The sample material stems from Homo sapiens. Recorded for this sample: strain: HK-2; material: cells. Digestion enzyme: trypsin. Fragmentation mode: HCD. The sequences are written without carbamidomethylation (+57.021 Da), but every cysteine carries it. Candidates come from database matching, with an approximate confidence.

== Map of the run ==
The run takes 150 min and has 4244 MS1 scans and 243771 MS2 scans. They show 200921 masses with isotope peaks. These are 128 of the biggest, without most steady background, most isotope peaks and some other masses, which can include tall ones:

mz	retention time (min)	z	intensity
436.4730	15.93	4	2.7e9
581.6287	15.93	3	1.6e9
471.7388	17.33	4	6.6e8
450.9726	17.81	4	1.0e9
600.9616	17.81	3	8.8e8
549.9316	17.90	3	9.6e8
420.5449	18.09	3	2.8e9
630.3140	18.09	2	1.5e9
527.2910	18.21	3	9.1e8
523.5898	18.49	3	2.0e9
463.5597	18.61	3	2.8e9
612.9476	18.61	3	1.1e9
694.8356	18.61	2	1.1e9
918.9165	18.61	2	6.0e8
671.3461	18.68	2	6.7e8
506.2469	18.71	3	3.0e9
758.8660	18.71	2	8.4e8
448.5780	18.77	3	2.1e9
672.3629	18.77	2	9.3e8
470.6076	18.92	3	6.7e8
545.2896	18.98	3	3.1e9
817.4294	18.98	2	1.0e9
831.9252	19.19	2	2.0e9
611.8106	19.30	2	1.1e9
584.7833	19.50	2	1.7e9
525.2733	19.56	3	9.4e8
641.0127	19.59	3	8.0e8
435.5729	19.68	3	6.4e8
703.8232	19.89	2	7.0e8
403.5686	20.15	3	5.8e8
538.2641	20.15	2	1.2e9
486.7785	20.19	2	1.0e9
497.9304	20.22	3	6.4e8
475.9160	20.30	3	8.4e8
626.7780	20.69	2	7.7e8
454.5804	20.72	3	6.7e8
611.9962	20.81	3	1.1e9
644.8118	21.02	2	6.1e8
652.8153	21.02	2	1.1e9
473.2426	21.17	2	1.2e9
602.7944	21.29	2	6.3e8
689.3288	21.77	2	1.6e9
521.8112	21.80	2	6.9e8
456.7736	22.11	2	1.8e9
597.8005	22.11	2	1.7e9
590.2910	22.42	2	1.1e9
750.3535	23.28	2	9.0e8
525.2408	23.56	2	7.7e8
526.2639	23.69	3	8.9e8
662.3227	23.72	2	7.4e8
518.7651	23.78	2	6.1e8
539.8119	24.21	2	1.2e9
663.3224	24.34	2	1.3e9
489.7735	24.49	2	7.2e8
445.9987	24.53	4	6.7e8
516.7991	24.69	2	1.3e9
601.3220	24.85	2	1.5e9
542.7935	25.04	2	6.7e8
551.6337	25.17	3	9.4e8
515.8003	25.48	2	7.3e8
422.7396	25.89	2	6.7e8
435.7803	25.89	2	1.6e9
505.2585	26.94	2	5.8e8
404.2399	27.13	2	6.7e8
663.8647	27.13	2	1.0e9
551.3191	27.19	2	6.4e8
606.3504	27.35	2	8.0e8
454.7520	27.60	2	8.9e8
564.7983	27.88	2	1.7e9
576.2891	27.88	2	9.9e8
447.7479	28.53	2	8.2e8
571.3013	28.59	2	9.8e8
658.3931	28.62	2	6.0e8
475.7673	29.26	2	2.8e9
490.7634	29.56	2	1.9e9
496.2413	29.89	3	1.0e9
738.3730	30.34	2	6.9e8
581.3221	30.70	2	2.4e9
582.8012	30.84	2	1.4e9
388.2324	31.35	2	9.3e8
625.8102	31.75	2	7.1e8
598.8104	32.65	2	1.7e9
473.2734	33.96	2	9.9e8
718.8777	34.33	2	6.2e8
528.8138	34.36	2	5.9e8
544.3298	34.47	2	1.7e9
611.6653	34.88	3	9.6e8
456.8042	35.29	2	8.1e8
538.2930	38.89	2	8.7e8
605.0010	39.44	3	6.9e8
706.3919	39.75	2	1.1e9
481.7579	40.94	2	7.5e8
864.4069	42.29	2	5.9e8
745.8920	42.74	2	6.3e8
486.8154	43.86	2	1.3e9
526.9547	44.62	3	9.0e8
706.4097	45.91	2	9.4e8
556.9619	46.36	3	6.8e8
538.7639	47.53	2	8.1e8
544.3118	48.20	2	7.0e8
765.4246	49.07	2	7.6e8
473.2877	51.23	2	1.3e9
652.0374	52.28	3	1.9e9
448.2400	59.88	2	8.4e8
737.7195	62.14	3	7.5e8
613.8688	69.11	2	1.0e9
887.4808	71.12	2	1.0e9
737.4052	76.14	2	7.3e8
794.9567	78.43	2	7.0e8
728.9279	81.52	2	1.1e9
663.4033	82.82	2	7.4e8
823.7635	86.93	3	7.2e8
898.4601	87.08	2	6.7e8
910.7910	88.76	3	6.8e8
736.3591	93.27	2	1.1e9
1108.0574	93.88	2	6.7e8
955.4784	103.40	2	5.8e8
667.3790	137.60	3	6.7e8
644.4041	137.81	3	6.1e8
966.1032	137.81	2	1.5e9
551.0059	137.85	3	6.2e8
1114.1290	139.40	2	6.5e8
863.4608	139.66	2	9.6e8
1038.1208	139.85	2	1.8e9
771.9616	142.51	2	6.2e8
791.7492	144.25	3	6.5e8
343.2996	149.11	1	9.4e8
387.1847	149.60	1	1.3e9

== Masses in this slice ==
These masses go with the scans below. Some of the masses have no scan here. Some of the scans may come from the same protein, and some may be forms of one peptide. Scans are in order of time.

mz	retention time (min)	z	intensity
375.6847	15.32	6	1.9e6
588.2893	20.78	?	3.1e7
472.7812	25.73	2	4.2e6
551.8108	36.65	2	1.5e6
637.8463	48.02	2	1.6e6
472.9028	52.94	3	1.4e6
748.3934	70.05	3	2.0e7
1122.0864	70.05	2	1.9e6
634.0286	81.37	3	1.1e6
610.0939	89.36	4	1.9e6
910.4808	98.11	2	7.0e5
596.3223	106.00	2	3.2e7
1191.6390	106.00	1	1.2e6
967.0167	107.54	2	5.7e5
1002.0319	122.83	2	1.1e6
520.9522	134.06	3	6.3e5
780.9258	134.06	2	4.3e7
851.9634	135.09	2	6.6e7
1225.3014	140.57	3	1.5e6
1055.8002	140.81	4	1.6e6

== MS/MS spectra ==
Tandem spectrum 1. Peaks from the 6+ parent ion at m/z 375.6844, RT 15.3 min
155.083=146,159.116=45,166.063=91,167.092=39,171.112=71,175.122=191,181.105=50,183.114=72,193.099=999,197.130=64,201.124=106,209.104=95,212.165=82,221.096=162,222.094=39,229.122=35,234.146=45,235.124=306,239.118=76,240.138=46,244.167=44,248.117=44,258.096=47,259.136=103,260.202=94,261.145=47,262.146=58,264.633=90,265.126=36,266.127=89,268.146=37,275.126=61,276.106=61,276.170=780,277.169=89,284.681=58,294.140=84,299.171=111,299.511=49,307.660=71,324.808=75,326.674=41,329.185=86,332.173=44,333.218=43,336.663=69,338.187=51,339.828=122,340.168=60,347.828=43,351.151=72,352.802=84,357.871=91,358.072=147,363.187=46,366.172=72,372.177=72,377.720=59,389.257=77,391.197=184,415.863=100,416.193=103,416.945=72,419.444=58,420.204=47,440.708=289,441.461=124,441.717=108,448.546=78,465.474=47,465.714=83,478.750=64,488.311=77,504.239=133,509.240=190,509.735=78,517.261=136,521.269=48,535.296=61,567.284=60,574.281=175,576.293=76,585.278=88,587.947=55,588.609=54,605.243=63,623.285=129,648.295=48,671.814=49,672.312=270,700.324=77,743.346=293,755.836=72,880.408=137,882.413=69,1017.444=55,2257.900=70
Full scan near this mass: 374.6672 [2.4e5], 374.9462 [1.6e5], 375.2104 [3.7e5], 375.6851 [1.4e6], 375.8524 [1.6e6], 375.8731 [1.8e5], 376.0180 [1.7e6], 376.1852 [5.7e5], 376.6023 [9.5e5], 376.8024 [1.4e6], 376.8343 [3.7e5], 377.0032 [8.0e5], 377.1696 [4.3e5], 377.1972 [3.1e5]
Annotation:
int GP	155.08
y(1)	175.12
a(2)	193.10
int HA	209.10
b(2)	221.10
int PH	235.12
y(2)-NH3	259.14
y(4)(2+)	264.63
int HQ	266.13
int HH	275.13
y(2)	276.17
y(8)(3+)	294.14
int PPH	332.17
y(6)(2+)	336.66
y(9)(3+)	339.83
y(7)(2+)	372.18
b(4)	391.20
y(11)(3+)	415.86
y(11)(3+)+i	416.19
int PHQG	420.20
y(8)(2+)	440.71
y(9)(2+)	509.24
y(5)	585.28
y(16)(3+)	587.95
y(11)(2+)	623.29
y(12)(2+)	671.81
y(6)	672.31
y(13)(2+)	700.32
y(7)	743.35
y(14)-NH3(2+)	755.84
y(8)	880.41
Interpretation: GYLGPPHQGPPMHHASGHDTR (0.99)
Source protein: Cleavage stimulation factor subunit 2 tau variant (CSTF2T, Q9H0L4)

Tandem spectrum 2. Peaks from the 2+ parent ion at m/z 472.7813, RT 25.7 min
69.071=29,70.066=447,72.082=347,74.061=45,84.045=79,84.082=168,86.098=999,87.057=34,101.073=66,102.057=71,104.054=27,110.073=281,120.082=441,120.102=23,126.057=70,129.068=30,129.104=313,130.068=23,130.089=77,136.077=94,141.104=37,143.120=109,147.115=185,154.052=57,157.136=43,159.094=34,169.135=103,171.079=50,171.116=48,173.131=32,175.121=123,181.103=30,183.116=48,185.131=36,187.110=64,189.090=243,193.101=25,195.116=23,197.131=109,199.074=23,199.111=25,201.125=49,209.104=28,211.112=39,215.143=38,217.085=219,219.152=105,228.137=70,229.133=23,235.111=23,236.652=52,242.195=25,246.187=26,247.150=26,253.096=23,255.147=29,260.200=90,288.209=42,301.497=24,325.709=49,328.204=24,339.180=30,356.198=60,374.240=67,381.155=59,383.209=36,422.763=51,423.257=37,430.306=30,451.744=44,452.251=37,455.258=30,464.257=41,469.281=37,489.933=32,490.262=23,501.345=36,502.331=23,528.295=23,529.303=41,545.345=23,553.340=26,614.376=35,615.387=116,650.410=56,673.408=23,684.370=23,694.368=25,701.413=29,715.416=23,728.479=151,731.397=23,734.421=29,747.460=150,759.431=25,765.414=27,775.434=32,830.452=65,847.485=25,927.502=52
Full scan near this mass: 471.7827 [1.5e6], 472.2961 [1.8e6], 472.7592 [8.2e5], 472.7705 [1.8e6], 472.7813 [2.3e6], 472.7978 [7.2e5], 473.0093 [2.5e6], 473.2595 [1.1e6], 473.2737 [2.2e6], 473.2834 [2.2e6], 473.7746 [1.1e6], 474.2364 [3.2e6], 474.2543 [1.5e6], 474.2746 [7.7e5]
Annotation:
E-H2O immonium	84.05
K-NH3 immonium	84.08
L/I immonium	86.10
N immonium	87.06
E immonium	102.06
y(1)-H2O	129.10
y(1)-NH3	130.09
y(1)	147.12
a(2)	189.09
b(2)-H2O	199.07
b(2)	217.09
y(2)	260.20
int LNAG	356.20
y(4)	430.31
y(5)	501.35
y(6)	615.39
y(7)	728.48
Interpretation: SELNAGIIK (0.90)
Source protein: Leucine--tRNA ligase, cytoplasmic (LARS1, Q9P2J5)

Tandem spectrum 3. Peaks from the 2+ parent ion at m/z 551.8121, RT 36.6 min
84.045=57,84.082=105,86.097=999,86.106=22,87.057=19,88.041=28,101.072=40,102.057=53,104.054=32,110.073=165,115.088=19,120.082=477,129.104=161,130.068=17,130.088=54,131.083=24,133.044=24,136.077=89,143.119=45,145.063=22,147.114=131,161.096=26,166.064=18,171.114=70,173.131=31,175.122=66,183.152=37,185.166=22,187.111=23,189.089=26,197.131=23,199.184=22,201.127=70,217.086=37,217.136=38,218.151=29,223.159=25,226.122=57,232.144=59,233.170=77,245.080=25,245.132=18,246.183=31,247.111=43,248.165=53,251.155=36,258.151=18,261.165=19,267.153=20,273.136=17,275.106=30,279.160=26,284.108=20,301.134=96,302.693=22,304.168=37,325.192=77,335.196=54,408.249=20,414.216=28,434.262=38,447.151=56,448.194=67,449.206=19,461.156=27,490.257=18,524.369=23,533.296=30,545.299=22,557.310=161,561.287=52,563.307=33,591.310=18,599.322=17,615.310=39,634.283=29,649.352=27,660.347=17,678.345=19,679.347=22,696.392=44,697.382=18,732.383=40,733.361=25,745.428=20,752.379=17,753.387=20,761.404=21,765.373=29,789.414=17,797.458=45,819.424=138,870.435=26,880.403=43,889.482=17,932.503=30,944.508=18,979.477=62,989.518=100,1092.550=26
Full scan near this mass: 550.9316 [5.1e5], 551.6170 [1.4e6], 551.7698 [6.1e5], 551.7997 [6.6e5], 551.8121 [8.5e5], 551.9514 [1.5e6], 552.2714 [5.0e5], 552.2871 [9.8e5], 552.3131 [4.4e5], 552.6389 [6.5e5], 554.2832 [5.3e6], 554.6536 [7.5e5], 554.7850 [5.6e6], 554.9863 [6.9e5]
Annotation:
E-H2O immonium	84.05
K-NH3 immonium	84.08
L/I immonium	86.10
D immonium	88.04
E immonium	102.06
y(1)-H2O	129.10
y(1)-NH3	130.09
a(2)	143.12
y(1)	147.11
b(2)	171.11
y(2)	246.18
int SDEE	461.16
b(6)	615.31
y(6)	732.38
y(7)	819.42
y(8)	932.50
y(9)	989.52
Interpretation: LGLSDEEIVK (0.90)
Source protein: Leucine--tRNA ligase, cytoplasmic (LARS1, Q9P2J5)

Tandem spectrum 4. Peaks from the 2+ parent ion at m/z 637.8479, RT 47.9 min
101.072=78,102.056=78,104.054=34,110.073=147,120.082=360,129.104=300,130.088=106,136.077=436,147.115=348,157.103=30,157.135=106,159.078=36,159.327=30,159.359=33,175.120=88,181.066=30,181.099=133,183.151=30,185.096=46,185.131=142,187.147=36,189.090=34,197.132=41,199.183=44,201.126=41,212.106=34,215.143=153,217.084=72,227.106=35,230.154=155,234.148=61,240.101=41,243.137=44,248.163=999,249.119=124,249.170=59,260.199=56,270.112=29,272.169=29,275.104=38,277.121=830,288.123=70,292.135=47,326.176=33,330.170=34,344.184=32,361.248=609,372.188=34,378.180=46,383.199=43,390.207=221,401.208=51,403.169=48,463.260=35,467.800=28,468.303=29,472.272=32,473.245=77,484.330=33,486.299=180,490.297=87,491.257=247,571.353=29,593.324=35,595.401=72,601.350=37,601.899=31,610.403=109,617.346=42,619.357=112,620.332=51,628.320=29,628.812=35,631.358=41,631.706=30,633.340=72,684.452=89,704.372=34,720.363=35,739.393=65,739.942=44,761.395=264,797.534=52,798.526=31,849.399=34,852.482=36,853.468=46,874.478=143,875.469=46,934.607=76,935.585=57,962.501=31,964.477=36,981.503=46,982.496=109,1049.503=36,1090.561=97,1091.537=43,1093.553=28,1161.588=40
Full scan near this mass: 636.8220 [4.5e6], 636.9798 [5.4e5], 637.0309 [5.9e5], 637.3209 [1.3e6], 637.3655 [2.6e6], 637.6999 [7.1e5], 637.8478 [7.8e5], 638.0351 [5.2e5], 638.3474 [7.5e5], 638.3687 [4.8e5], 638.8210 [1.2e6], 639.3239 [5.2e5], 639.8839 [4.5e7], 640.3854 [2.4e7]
Annotation:
E immonium	102.06
M immonium	104.05
y(1)-H2O	129.10
y(1)-NH3	130.09
y(1)	147.12
a(2)	157.14
b(2)	185.13
y(2)	260.20
b(3)	272.17
b(4)-H2O	383.20
b(4)	401.21
y(4)	486.30
y(5)	617.35
y(6)	704.37
y(7)	761.40
y(8)	874.48
y(10)	1090.56
y(11)	1161.59
Interpretation: IASELGSMPELK (0.99)
Source protein: Leucine--tRNA ligase, cytoplasmic (LARS1, Q9P2J5)

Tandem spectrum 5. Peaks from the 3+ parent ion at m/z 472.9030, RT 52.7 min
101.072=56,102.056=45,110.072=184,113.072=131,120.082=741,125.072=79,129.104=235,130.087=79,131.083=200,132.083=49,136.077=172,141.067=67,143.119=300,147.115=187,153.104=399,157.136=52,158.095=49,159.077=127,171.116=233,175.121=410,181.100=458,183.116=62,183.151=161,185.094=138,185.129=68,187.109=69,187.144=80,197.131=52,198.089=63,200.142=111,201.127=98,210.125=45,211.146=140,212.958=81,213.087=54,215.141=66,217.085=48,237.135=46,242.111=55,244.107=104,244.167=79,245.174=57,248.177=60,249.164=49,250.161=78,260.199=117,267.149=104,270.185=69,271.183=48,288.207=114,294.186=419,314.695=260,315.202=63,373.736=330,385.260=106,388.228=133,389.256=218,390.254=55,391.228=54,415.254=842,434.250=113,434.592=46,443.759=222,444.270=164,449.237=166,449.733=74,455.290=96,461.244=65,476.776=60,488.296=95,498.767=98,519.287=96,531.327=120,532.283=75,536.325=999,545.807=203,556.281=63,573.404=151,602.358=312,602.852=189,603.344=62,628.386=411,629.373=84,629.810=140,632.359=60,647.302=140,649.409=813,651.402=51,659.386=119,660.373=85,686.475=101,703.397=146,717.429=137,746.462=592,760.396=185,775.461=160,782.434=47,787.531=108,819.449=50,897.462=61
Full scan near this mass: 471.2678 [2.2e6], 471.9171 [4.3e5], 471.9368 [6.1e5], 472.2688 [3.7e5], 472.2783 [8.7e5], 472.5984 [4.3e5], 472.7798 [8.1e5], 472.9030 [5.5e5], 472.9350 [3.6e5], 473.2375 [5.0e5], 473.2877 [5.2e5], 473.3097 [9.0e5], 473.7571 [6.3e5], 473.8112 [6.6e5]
Annotation:
E immonium	102.06
H immonium	110.07
F immonium	120.08
a(2)	131.08
b(2)-H2O	141.07
y(1)-NH3	158.10
b(2)	159.08
y(1)	175.12
y(7)(2+)	449.24
y(8)(2+)	498.77
y(4)	532.28
y(9)(2+)	556.28
y(10)(2+)	629.81
y(5)	647.30
y(6)	760.40
y(7)	897.46
Interpretation: GTFDVHLDLEDR (0.90)
Source protein: Serine palmitoyltransferase 1 (SPTLC1, O15269)

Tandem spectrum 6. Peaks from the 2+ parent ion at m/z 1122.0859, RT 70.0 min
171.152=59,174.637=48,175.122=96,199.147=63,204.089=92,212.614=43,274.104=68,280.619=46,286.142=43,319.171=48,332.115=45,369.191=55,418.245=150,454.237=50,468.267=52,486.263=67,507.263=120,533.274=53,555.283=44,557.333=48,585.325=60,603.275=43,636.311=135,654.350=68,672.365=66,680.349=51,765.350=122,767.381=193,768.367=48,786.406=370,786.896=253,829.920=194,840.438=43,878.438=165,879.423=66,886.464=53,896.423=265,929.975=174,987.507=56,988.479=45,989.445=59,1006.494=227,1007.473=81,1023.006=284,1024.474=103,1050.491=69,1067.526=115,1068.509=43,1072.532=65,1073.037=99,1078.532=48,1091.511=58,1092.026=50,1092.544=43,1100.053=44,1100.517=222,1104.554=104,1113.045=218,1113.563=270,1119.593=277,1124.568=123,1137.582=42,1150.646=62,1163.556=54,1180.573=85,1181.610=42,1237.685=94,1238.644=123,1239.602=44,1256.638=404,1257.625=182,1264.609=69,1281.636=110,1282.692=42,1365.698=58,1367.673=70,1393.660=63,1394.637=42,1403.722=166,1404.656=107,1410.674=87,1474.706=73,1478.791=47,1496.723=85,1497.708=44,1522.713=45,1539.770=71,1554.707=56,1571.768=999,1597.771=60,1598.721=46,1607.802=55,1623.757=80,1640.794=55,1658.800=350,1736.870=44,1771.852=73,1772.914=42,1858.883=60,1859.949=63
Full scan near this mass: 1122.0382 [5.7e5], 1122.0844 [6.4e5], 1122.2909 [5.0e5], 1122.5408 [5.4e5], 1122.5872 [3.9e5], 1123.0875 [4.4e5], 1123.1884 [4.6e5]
Annotation:
a(2)	171.15
y(1)	175.12
b(2)	199.15
int GES	274.10
int VGE	286.14
y(3)	319.17
b(5)-H2O	454.24
a(6)	557.33
b(6)	585.33
b(7)-H2O	654.35
b(7)	672.37
y(7)	765.35
y(14)(2+)	786.41
y(15)(2+)	829.92
b(9)	840.44
y(8)	878.44
y(16)(2+)	886.46
y(17)(2+)	929.98
b(10)	987.51
y(9)-H2O	988.48
y(9)-NH3	989.45
y(9)	1006.49
y(19)(2+)	1023.01
y(20)(2+)	1072.53
y(20)(2+)+i	1073.04
p-H2O(2+)	1113.05
p-NH3(2+)	1113.56
b(11)	1124.57
y(11)-NH3	1239.60
y(11)	1256.64
b(13)	1365.70
y(13)	1474.71
b(14)	1478.79
y(14)	1571.77
y(15)-H2O	1640.79
y(15)	1658.80
b(16)	1736.87
Interpretation: VVGESLSPAFHLQLEESTGSR (0.99)
Source protein: Serine palmitoyltransferase 1 (SPTLC1, O15269)

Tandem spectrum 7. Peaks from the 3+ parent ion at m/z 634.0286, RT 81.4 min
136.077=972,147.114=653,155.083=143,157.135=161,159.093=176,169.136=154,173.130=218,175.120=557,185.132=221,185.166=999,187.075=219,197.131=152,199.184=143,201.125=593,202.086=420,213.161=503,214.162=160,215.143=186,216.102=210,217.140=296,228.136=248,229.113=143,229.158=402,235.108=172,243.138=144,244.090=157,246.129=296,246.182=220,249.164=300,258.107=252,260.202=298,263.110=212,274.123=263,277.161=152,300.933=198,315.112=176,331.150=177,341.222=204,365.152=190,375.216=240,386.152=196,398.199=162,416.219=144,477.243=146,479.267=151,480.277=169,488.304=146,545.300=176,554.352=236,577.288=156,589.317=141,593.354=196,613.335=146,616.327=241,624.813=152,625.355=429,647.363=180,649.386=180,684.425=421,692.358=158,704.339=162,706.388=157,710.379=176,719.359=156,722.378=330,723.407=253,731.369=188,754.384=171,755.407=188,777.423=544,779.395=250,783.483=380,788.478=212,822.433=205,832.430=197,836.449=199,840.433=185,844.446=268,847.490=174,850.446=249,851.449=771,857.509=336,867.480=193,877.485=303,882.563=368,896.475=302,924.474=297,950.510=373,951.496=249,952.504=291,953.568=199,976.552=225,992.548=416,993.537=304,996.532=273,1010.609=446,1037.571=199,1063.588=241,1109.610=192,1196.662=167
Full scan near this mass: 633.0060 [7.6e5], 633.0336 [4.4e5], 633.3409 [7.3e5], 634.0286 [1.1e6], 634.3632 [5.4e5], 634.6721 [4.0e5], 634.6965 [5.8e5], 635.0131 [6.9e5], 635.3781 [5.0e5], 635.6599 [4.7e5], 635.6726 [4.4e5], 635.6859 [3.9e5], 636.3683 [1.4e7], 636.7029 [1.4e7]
Annotation:
Y immonium	136.08
y(1)	147.11
a(2)	185.17
b(2)	213.16
y(2)-NH3	229.16
y(2)	246.18
y(4)	488.30
y(5)	625.36
y(12)(2+)	706.39
y(14)(2+)	844.45
y(7)	867.48
b(15)(2+)	877.49
y(8)	996.53
y(9)	1109.61
y(10)	1196.66
Interpretation: IVYLTNSLELEHIEVK (0.99)
Source protein: Leucine--tRNA ligase, cytoplasmic (LARS1, Q9P2J5)

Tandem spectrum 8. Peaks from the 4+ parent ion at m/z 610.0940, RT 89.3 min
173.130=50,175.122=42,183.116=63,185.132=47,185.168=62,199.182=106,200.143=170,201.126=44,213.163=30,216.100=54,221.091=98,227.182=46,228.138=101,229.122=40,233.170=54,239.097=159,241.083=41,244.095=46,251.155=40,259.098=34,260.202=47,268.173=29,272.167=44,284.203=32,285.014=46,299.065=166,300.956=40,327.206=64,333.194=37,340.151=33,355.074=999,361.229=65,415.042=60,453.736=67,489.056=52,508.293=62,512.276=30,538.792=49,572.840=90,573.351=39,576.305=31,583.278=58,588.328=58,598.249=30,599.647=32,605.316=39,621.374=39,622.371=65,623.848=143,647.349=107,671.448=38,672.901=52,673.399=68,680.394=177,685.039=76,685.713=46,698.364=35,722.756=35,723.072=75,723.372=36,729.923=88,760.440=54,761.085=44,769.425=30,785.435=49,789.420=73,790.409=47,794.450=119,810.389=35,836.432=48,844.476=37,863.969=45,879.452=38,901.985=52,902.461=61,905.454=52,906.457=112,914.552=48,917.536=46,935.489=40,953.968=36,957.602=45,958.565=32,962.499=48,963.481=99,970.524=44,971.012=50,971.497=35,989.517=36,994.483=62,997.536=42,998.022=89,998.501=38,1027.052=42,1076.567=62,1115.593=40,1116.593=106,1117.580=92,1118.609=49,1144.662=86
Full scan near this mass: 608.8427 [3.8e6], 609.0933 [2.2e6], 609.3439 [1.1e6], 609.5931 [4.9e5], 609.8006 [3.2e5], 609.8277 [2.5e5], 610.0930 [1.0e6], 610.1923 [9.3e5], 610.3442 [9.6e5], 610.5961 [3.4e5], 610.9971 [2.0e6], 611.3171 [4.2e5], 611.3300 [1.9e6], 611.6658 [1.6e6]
Annotation:
y(2)	260.20
b(3)	272.17
y(10)(2+)	572.84
y(11)(2+)	622.37
b(12)(2+)	647.35
y(6)	671.45
y(12)(2+)	672.90
y(12)(2+)+i	673.40
y(18)(3+)	685.04
y(20)(3+)	760.44
y(15)(2+)	844.48
y(16)(2+)	901.99
y(8)	914.55
y(17)(2+)	970.52
b(9)	994.48
b(18)(2+)	997.54
y(18)(2+)	1027.05
y(10)	1144.66
Interpretation: SALILHDDEVTVTEDKINALIK (0.90)
Source protein: Large ribosomal subunit protein P1 (RPLP1, P05386)

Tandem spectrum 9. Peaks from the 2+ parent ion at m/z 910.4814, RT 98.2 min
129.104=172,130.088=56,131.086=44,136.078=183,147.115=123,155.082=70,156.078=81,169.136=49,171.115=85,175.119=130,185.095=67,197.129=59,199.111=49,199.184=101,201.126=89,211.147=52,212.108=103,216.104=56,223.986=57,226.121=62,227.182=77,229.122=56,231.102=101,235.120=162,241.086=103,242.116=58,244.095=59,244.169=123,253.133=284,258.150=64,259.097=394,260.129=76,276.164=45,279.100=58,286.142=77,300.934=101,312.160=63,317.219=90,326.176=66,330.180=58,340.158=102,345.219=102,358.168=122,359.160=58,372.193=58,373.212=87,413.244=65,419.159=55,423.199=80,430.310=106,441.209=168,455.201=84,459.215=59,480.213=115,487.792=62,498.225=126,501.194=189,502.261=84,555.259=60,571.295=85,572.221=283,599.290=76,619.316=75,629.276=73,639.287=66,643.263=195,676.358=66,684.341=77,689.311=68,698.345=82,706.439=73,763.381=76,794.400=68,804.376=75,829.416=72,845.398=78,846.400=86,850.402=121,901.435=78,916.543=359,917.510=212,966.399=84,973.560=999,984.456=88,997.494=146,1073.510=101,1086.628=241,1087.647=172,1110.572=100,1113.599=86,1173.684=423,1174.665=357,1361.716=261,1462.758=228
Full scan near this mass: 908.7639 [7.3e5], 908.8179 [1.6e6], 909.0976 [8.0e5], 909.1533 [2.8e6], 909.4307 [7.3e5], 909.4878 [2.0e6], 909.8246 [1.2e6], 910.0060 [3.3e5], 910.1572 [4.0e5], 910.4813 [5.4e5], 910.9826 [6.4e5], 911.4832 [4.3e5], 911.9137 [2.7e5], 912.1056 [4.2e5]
Annotation:
y(1)-H2O	129.10
y(1)-NH3	130.09
y(1)	147.12
a(2)	231.10
b(2)-H2O	241.09
int VTG	258.15
b(2)	259.10
y(3)	317.22
b(3)-H2O	340.16
b(3)	358.17
y(4)	430.31
b(4)-H2O	441.21
b(4)	459.22
b(5)-H2O	498.23
b(6)-H2O	629.28
y(8)	916.54
y(9)	973.56
y(10)	1086.63
y(11)	1173.68
y(13)	1361.72
y(14)	1462.76
Interpretation: EEVTGMSIGPNFQLGLK (0.99)
Source protein: Calponin-3 (CNN3, Q15417)

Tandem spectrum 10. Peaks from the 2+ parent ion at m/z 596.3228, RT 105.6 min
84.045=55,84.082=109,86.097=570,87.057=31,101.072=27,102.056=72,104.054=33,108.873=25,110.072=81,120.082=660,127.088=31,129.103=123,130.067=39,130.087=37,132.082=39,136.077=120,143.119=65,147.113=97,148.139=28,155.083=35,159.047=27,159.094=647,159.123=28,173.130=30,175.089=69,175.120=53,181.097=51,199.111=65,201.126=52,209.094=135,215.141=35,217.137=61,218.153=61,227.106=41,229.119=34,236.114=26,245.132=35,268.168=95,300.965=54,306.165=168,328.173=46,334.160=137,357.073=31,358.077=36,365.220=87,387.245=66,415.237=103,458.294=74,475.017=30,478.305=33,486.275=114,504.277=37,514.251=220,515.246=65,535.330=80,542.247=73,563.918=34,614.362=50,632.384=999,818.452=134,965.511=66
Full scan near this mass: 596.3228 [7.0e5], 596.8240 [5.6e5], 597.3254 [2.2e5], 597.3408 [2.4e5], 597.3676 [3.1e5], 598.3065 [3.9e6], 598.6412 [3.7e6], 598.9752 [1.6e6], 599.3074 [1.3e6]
Annotation:
E-H2O immonium	84.05
K-NH3 immonium	84.08
L/I immonium	86.10
a(1)	102.06
F immonium	120.08
int PG-CO	127.09
y(1)-H2O	129.10
y(1)-NH3	130.09
y(1)	147.11
int PG	155.08
W immonium	159.09
a(2)	199.11
y(2)-NH3	201.13
b(2)-H2O	209.09
int PF-CO	217.14
y(2)	218.15
b(2)	227.11
int PF	245.13
y(5)(2+)	268.17
int FW-CO	306.17
int FW	334.16
y(3)	365.22
int PGLF	415.24
y(4)	478.31
int PGLFA	486.28
y(5)	535.33
b(4)-H2O	542.25
y(6)	632.38
y(7)	818.45
y(8)	965.51
Interpretation: EPFWPGLFAK (0.99)
Source protein: Large ribosomal subunit protein P1 (RPLP1, P05386)

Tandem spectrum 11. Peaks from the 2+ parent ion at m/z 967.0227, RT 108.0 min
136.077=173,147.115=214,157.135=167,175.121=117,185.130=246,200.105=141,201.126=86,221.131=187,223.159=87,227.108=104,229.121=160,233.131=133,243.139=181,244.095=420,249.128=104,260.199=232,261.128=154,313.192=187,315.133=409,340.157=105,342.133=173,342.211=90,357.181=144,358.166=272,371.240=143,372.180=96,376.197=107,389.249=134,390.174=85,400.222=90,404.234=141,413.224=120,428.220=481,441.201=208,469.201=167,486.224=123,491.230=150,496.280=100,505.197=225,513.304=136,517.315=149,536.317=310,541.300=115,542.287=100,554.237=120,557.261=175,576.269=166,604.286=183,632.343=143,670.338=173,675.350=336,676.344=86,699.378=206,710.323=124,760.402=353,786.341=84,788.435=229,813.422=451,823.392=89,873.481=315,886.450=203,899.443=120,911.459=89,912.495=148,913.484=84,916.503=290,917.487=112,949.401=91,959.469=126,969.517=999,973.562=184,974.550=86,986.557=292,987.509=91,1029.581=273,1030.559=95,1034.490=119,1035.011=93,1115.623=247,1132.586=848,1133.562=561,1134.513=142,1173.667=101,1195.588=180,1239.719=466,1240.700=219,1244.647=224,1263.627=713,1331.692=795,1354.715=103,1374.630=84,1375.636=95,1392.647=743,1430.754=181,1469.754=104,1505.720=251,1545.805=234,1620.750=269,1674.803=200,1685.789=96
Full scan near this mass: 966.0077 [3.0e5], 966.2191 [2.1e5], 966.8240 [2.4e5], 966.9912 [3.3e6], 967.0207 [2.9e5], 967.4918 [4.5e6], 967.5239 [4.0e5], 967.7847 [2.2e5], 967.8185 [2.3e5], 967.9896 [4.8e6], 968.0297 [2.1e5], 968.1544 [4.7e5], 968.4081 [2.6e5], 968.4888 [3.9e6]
Annotation:
y(1)	147.12
b(2)	243.14
y(2)	260.20
b(3)	372.18
y(9)	973.56
y(11)	1173.67
b(13)	1375.64
Interpretation: IEEVTGMSIGPNFQLGLK (0.35)
Source protein: Calponin-3 (CNN3, Q15417), if the peptide is right

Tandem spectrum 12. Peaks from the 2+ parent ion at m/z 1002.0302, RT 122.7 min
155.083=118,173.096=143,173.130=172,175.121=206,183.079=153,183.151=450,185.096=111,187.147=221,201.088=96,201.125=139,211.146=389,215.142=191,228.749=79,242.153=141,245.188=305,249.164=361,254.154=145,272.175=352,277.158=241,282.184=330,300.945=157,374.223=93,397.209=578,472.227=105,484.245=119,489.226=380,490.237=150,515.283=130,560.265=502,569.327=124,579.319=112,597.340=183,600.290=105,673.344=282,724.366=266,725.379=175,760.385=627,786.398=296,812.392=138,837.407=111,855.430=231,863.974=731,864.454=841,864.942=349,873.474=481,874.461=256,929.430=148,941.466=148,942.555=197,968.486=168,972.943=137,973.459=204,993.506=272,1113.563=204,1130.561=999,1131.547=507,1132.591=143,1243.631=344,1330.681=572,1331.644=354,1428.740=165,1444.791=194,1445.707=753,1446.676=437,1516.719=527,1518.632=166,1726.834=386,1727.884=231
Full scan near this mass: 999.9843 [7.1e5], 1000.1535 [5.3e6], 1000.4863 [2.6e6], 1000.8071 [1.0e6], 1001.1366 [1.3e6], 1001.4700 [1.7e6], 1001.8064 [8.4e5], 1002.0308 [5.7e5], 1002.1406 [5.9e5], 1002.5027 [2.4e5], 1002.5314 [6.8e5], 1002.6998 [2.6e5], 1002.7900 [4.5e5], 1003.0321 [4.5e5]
Annotation:
y(1)	175.12
a(2)	249.16
y(2)	272.18
b(2)	277.16
int PLAD	397.21
y(4)	489.23
y(5)	560.27
b(6)	673.34
b(7)	760.39
y(16)-NH3(2+)	855.43
b(8)	873.47
p-NH3(2+)	993.51
b(10)-NH3	1113.56
b(10)	1130.56
y(11)	1243.63
b(12)	1330.68
y(13)	1445.71
y(14)	1516.72
Interpretation: LYPLADSLQELSLAGCPR (0.99)
Source protein: Distal membrane-arm assembly complex protein 2 (DMAC2, Q9NW81)

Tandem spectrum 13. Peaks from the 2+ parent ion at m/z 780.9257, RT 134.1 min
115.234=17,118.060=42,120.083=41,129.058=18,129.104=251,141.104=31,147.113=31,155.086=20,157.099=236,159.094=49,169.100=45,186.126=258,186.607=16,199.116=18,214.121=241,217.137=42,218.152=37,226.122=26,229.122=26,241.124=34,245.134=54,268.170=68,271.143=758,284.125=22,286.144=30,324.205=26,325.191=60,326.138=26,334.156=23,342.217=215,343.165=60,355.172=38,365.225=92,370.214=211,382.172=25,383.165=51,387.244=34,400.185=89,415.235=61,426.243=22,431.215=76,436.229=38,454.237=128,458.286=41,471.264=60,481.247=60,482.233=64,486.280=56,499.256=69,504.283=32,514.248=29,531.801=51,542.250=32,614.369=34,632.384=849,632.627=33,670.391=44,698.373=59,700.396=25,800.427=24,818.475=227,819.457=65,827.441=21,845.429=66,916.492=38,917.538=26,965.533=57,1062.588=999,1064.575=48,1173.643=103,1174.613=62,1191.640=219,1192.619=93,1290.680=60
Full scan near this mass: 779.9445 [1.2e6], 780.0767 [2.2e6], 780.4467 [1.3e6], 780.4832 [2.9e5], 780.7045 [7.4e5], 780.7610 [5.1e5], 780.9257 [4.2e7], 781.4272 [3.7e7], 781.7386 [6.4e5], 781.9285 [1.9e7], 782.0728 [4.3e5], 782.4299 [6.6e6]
Against scan 10, this peptide measures about 369.21 Da heavier. The peaks in common include scan 10's y(1), y(2), y(3), y(6) and y(8).
Annotation:
F immonium	120.08
a(2)	129.10
y(1)	147.11
b(2)	157.10
W immonium	159.09
int VN-CO	186.13
int VN	214.12
y(2)	218.15
int VE	229.12
int PGL	268.17
b(3)	271.14
int FW	334.16
a(4)	342.22
int NVE	343.17
y(3)	365.23
b(4)	370.21
int PGLF	415.24
int PFW	431.22
a(5)	471.26
b(5)-H2O	481.25
b(5)-NH3	482.23
int PGLFA	486.28
b(5)	499.26
y(9)(2+)	531.80
y(6)	632.38
int PFWPGL	698.37
y(8)	965.53
y(9)	1062.59
y(10)-NH3	1174.61
y(10)	1191.64
Interpretation: GVNVEPFWPGLFAK (0.99)
Source protein: Large ribosomal subunit protein P1 (RPLP1, P05386)

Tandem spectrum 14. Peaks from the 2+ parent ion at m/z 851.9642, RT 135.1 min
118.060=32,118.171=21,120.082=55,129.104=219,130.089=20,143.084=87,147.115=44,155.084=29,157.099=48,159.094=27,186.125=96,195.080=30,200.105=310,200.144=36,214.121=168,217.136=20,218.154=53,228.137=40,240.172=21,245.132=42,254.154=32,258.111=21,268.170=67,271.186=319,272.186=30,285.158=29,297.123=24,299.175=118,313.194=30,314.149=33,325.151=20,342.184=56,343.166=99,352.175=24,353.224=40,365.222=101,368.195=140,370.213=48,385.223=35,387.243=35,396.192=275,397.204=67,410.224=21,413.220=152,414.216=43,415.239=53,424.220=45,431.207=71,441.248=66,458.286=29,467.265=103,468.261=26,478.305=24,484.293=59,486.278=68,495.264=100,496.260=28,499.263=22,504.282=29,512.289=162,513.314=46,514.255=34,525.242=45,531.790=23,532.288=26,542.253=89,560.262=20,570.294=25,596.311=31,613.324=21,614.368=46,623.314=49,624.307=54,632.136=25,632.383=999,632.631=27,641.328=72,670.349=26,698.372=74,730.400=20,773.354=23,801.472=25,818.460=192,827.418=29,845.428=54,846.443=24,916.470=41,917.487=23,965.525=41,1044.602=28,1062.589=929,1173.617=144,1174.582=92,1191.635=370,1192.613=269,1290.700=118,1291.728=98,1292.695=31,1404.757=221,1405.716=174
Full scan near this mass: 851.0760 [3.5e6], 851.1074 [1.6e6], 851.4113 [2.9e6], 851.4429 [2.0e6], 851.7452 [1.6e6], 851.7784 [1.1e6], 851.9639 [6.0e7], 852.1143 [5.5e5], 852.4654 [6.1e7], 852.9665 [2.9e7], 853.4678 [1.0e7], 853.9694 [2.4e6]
Relative to scan 13, this peptide measures about 142.08 Da heavier. Recurring here: that scan's y(1), y(2), y(3), y(6), y(8), y(9), y(9)(2+) and y(10). Shifted by that mass: scan 13's b(2) to 299.18 (b(4) here), b(3) to 413.22 (b(5) here), b(4) to 512.29 (b(6) here), b(5) to 641.33 (b(7) here).
Annotation:
F immonium	120.08
y(1)-H2O	129.10
y(1)-NH3	130.09
b(2)	143.08
y(1)	147.12
int PG	155.08
int GV	157.10
W immonium	159.09
int VN-CO	186.13
b(3)	200.11
int VN	214.12
int PF-CO	217.14
y(2)	218.15
int AGV	228.14
int PF	245.13
int PGL	268.17
b(4)	299.18
int NVE	343.17
y(3)	365.22
int GVNV	370.21
a(5)	385.22
b(5)-NH3	396.19
b(5)	413.22
int PGLF	415.24
y(4)	478.31
a(6)	484.29
int PGLFA	486.28
b(6)-NH3	495.26
b(6)	512.29
y(9)(2+)	531.79
y(9)(2+)+i	532.29
y(10)(2+)	596.31
b(7)-H2O	623.31
b(7)-NH3	624.31
y(6)	632.38
b(7)	641.33
int PFWPGL	698.37
y(7)	818.46
y(8)	965.53
y(9)	1062.59
y(10)-H2O	1173.62
y(10)-NH3	1174.58
y(10)	1191.64
y(11)	1290.70
y(12)	1404.76
Interpretation: AAGVNVEPFWPGLFAK (0.99)
Source protein: Large ribosomal subunit protein P1 (RPLP1, P05386)

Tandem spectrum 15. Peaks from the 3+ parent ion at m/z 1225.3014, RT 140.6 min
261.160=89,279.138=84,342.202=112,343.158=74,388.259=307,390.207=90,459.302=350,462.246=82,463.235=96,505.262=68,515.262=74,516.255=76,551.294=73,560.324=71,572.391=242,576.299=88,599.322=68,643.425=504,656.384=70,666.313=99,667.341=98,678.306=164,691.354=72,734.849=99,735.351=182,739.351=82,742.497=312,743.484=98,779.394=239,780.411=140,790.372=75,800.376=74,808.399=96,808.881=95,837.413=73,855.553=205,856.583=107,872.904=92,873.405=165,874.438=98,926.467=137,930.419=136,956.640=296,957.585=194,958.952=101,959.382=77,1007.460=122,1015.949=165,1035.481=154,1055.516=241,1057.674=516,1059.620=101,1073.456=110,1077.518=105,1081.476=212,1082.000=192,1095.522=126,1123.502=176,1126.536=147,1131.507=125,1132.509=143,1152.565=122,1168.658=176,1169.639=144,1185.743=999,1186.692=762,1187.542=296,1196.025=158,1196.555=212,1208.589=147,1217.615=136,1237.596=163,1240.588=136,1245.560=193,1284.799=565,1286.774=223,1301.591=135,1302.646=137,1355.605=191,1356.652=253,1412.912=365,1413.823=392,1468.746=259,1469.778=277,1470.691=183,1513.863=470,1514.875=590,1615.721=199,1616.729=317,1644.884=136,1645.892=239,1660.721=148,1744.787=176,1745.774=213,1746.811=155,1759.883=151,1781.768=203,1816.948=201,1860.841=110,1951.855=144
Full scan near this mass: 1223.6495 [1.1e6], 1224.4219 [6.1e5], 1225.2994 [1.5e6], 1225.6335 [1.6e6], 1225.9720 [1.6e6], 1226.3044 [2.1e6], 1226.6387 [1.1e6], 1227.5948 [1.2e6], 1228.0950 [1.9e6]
Annotation:
y(4)	388.26
b(7)(2+)	390.21
y(5)	459.30
int PHDI	463.24
y(6)	572.39
y(7)	643.43
b(6)	666.31
b(12)(2+)	678.31
b(13)(2+)	734.85
int PHDIFE	739.35
y(8)	742.50
b(7)	779.39
b(14)(2+)	808.40
y(9)	855.55
b(15)(2+)	872.90
b(15)(2+)+i	873.41
b(8)	926.47
y(10)	956.64
b(9)	1055.52
y(11)	1057.67
b(10)	1126.54
b(20)(2+)	1131.51
y(12)	1185.74
y(23)(2+)	1217.62
b(11)	1240.59
y(13)	1284.80
b(12)	1355.61
b(15)	1744.79
Interpretation: GMKPHDIFEANDLFENGNMTQVQTTLVALAGLAK (0.90)
Source protein: Calponin-3 (CNN3, Q15417)

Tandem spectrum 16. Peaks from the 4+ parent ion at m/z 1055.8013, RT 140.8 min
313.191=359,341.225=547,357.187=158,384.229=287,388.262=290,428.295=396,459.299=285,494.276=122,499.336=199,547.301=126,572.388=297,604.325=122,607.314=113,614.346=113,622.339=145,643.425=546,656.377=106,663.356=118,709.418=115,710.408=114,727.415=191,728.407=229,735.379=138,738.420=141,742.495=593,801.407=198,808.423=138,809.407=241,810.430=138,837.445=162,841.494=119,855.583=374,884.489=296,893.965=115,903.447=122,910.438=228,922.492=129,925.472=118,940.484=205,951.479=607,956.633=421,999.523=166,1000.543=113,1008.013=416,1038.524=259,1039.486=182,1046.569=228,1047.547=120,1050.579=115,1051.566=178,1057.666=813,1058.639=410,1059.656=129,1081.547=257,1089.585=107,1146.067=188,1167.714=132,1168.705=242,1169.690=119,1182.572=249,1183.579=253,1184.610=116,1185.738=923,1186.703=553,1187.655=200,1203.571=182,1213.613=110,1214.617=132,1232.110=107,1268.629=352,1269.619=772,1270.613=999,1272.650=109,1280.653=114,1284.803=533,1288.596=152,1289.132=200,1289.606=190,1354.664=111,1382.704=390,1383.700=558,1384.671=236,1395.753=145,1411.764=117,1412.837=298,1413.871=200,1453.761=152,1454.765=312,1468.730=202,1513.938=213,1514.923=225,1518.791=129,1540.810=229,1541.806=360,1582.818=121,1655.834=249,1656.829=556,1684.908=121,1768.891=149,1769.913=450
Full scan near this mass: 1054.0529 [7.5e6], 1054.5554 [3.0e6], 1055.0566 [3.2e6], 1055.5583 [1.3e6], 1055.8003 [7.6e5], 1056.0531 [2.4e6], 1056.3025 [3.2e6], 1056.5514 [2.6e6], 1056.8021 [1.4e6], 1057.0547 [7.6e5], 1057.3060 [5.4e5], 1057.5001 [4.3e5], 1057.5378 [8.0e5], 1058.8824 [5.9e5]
Relative to scan 15, this peptide measures about 546.29 Da heavier. Recurring here: that scan's y(5), y(6), y(7), y(8), y(10), y(11), y(12) and y(13). Shifted by that mass, divided by the ion's charge: that scan's b(7)(2+) to 663.36 (b(12)(2+) here), b(13)(2+) to 1008.01 (b(18)(2+) here), b(14)(2+) to 1081.55 (b(19)(2+) here), b(15)(2+) to 1146.07 (b(20)(2+) here).
Annotation:
b(3)	313.19
b(4)	384.23
y(4)	388.26
y(9)(2+)	428.30
y(5)	459.30
b(5)	547.30
y(6)	572.39
b(6)	604.33
y(7)	643.43
b(12)(2+)	663.36
y(8)	742.50
b(14)(2+)	801.41
y(9)	855.58
y(10)	956.63
b(18)(2+)	1008.01
y(11)	1057.67
b(19)(2+)	1081.55
b(20)(2+)	1146.07
y(12)-H2O	1167.71
y(12)-NH3	1168.71
y(12)	1185.74
y(13)	1284.80
b(23)(2+)	1288.60
y(38)(3+)	1383.70
y(14)	1412.84
b(13)-H2O	1454.77
y(15)	1513.94
b(15)-NH3	1655.83
b(16)-H2O	1768.89
Interpretation: AIQAYGMKPHDIFEANDLFENGNMTQVQTTLVALAGLAK (0.90)
Source protein: Calponin-3 (CNN3, Q15417)

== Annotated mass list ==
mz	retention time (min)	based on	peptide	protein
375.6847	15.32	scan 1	GYLGPPHQGPPMHHASGHDTR	CSTF2T
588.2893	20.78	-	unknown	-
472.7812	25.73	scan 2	SELNAGIIK	LARS1
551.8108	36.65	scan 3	LGLSDEEIVK	LARS1
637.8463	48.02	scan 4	IASELGSMPELK	LARS1
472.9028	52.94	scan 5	GTFDVHLDLEDR	SPTLC1
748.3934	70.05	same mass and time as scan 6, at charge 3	VVGESLSPAFHLQLEESTGSR	SPTLC1
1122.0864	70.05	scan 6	VVGESLSPAFHLQLEESTGSR	SPTLC1
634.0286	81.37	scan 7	IVYLTNSLELEHIEVK	LARS1
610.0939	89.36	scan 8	SALILHDDEVTVTEDKINALIK	RPLP1
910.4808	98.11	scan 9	EEVTGMSIGPNFQLGLK	CNN3
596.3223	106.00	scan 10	EPFWPGLFAK	RPLP1
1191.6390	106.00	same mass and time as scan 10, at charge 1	EPFWPGLFAK	RPLP1
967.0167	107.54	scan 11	IEEVTGMSIGPNFQLGLK (only a guess)	CNN3, if the peptide is right
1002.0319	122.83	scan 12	LYPLADSLQELSLAGCPR	DMAC2
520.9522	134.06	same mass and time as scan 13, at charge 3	GVNVEPFWPGLFAK	RPLP1
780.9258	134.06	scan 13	GVNVEPFWPGLFAK	RPLP1
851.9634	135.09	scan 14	AAGVNVEPFWPGLFAK	RPLP1
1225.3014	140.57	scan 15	GMKPHDIFEANDLFENGNMTQVQTTLVALAGLAK	CNN3
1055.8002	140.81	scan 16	AIQAYGMKPHDIFEANDLFENGNMTQVQTTLVALAGLAK	CNN3

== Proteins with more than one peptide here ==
- Scans 2, 3, 4 and 7: 4 peptides of Leucine--tRNA ligase, cytoplasmic (LARS1, Q9P2J5). These scans cover residues 164-173, 799-807, 972-983 and 1024-1039 of its 1176 residues.
- Scans 5 and 6: 2 peptides of Serine palmitoyltransferase 1 (SPTLC1, O15269). These scans cover residues 140-151 and 385-405 of its 473 residues.
- Scans 8, 10, 13 and 14: 4 peptides of Large ribosomal subunit protein P1 (RPLP1, P05386). These scans cover residues 12-49 of its 114 residues.
- Scans 9, 15 and 16: 3 peptides of Calponin-3 (CNN3, Q15417). These scans cover residues 37-53 and 92-130 of its 329 residues. Scan 11 may belong here too.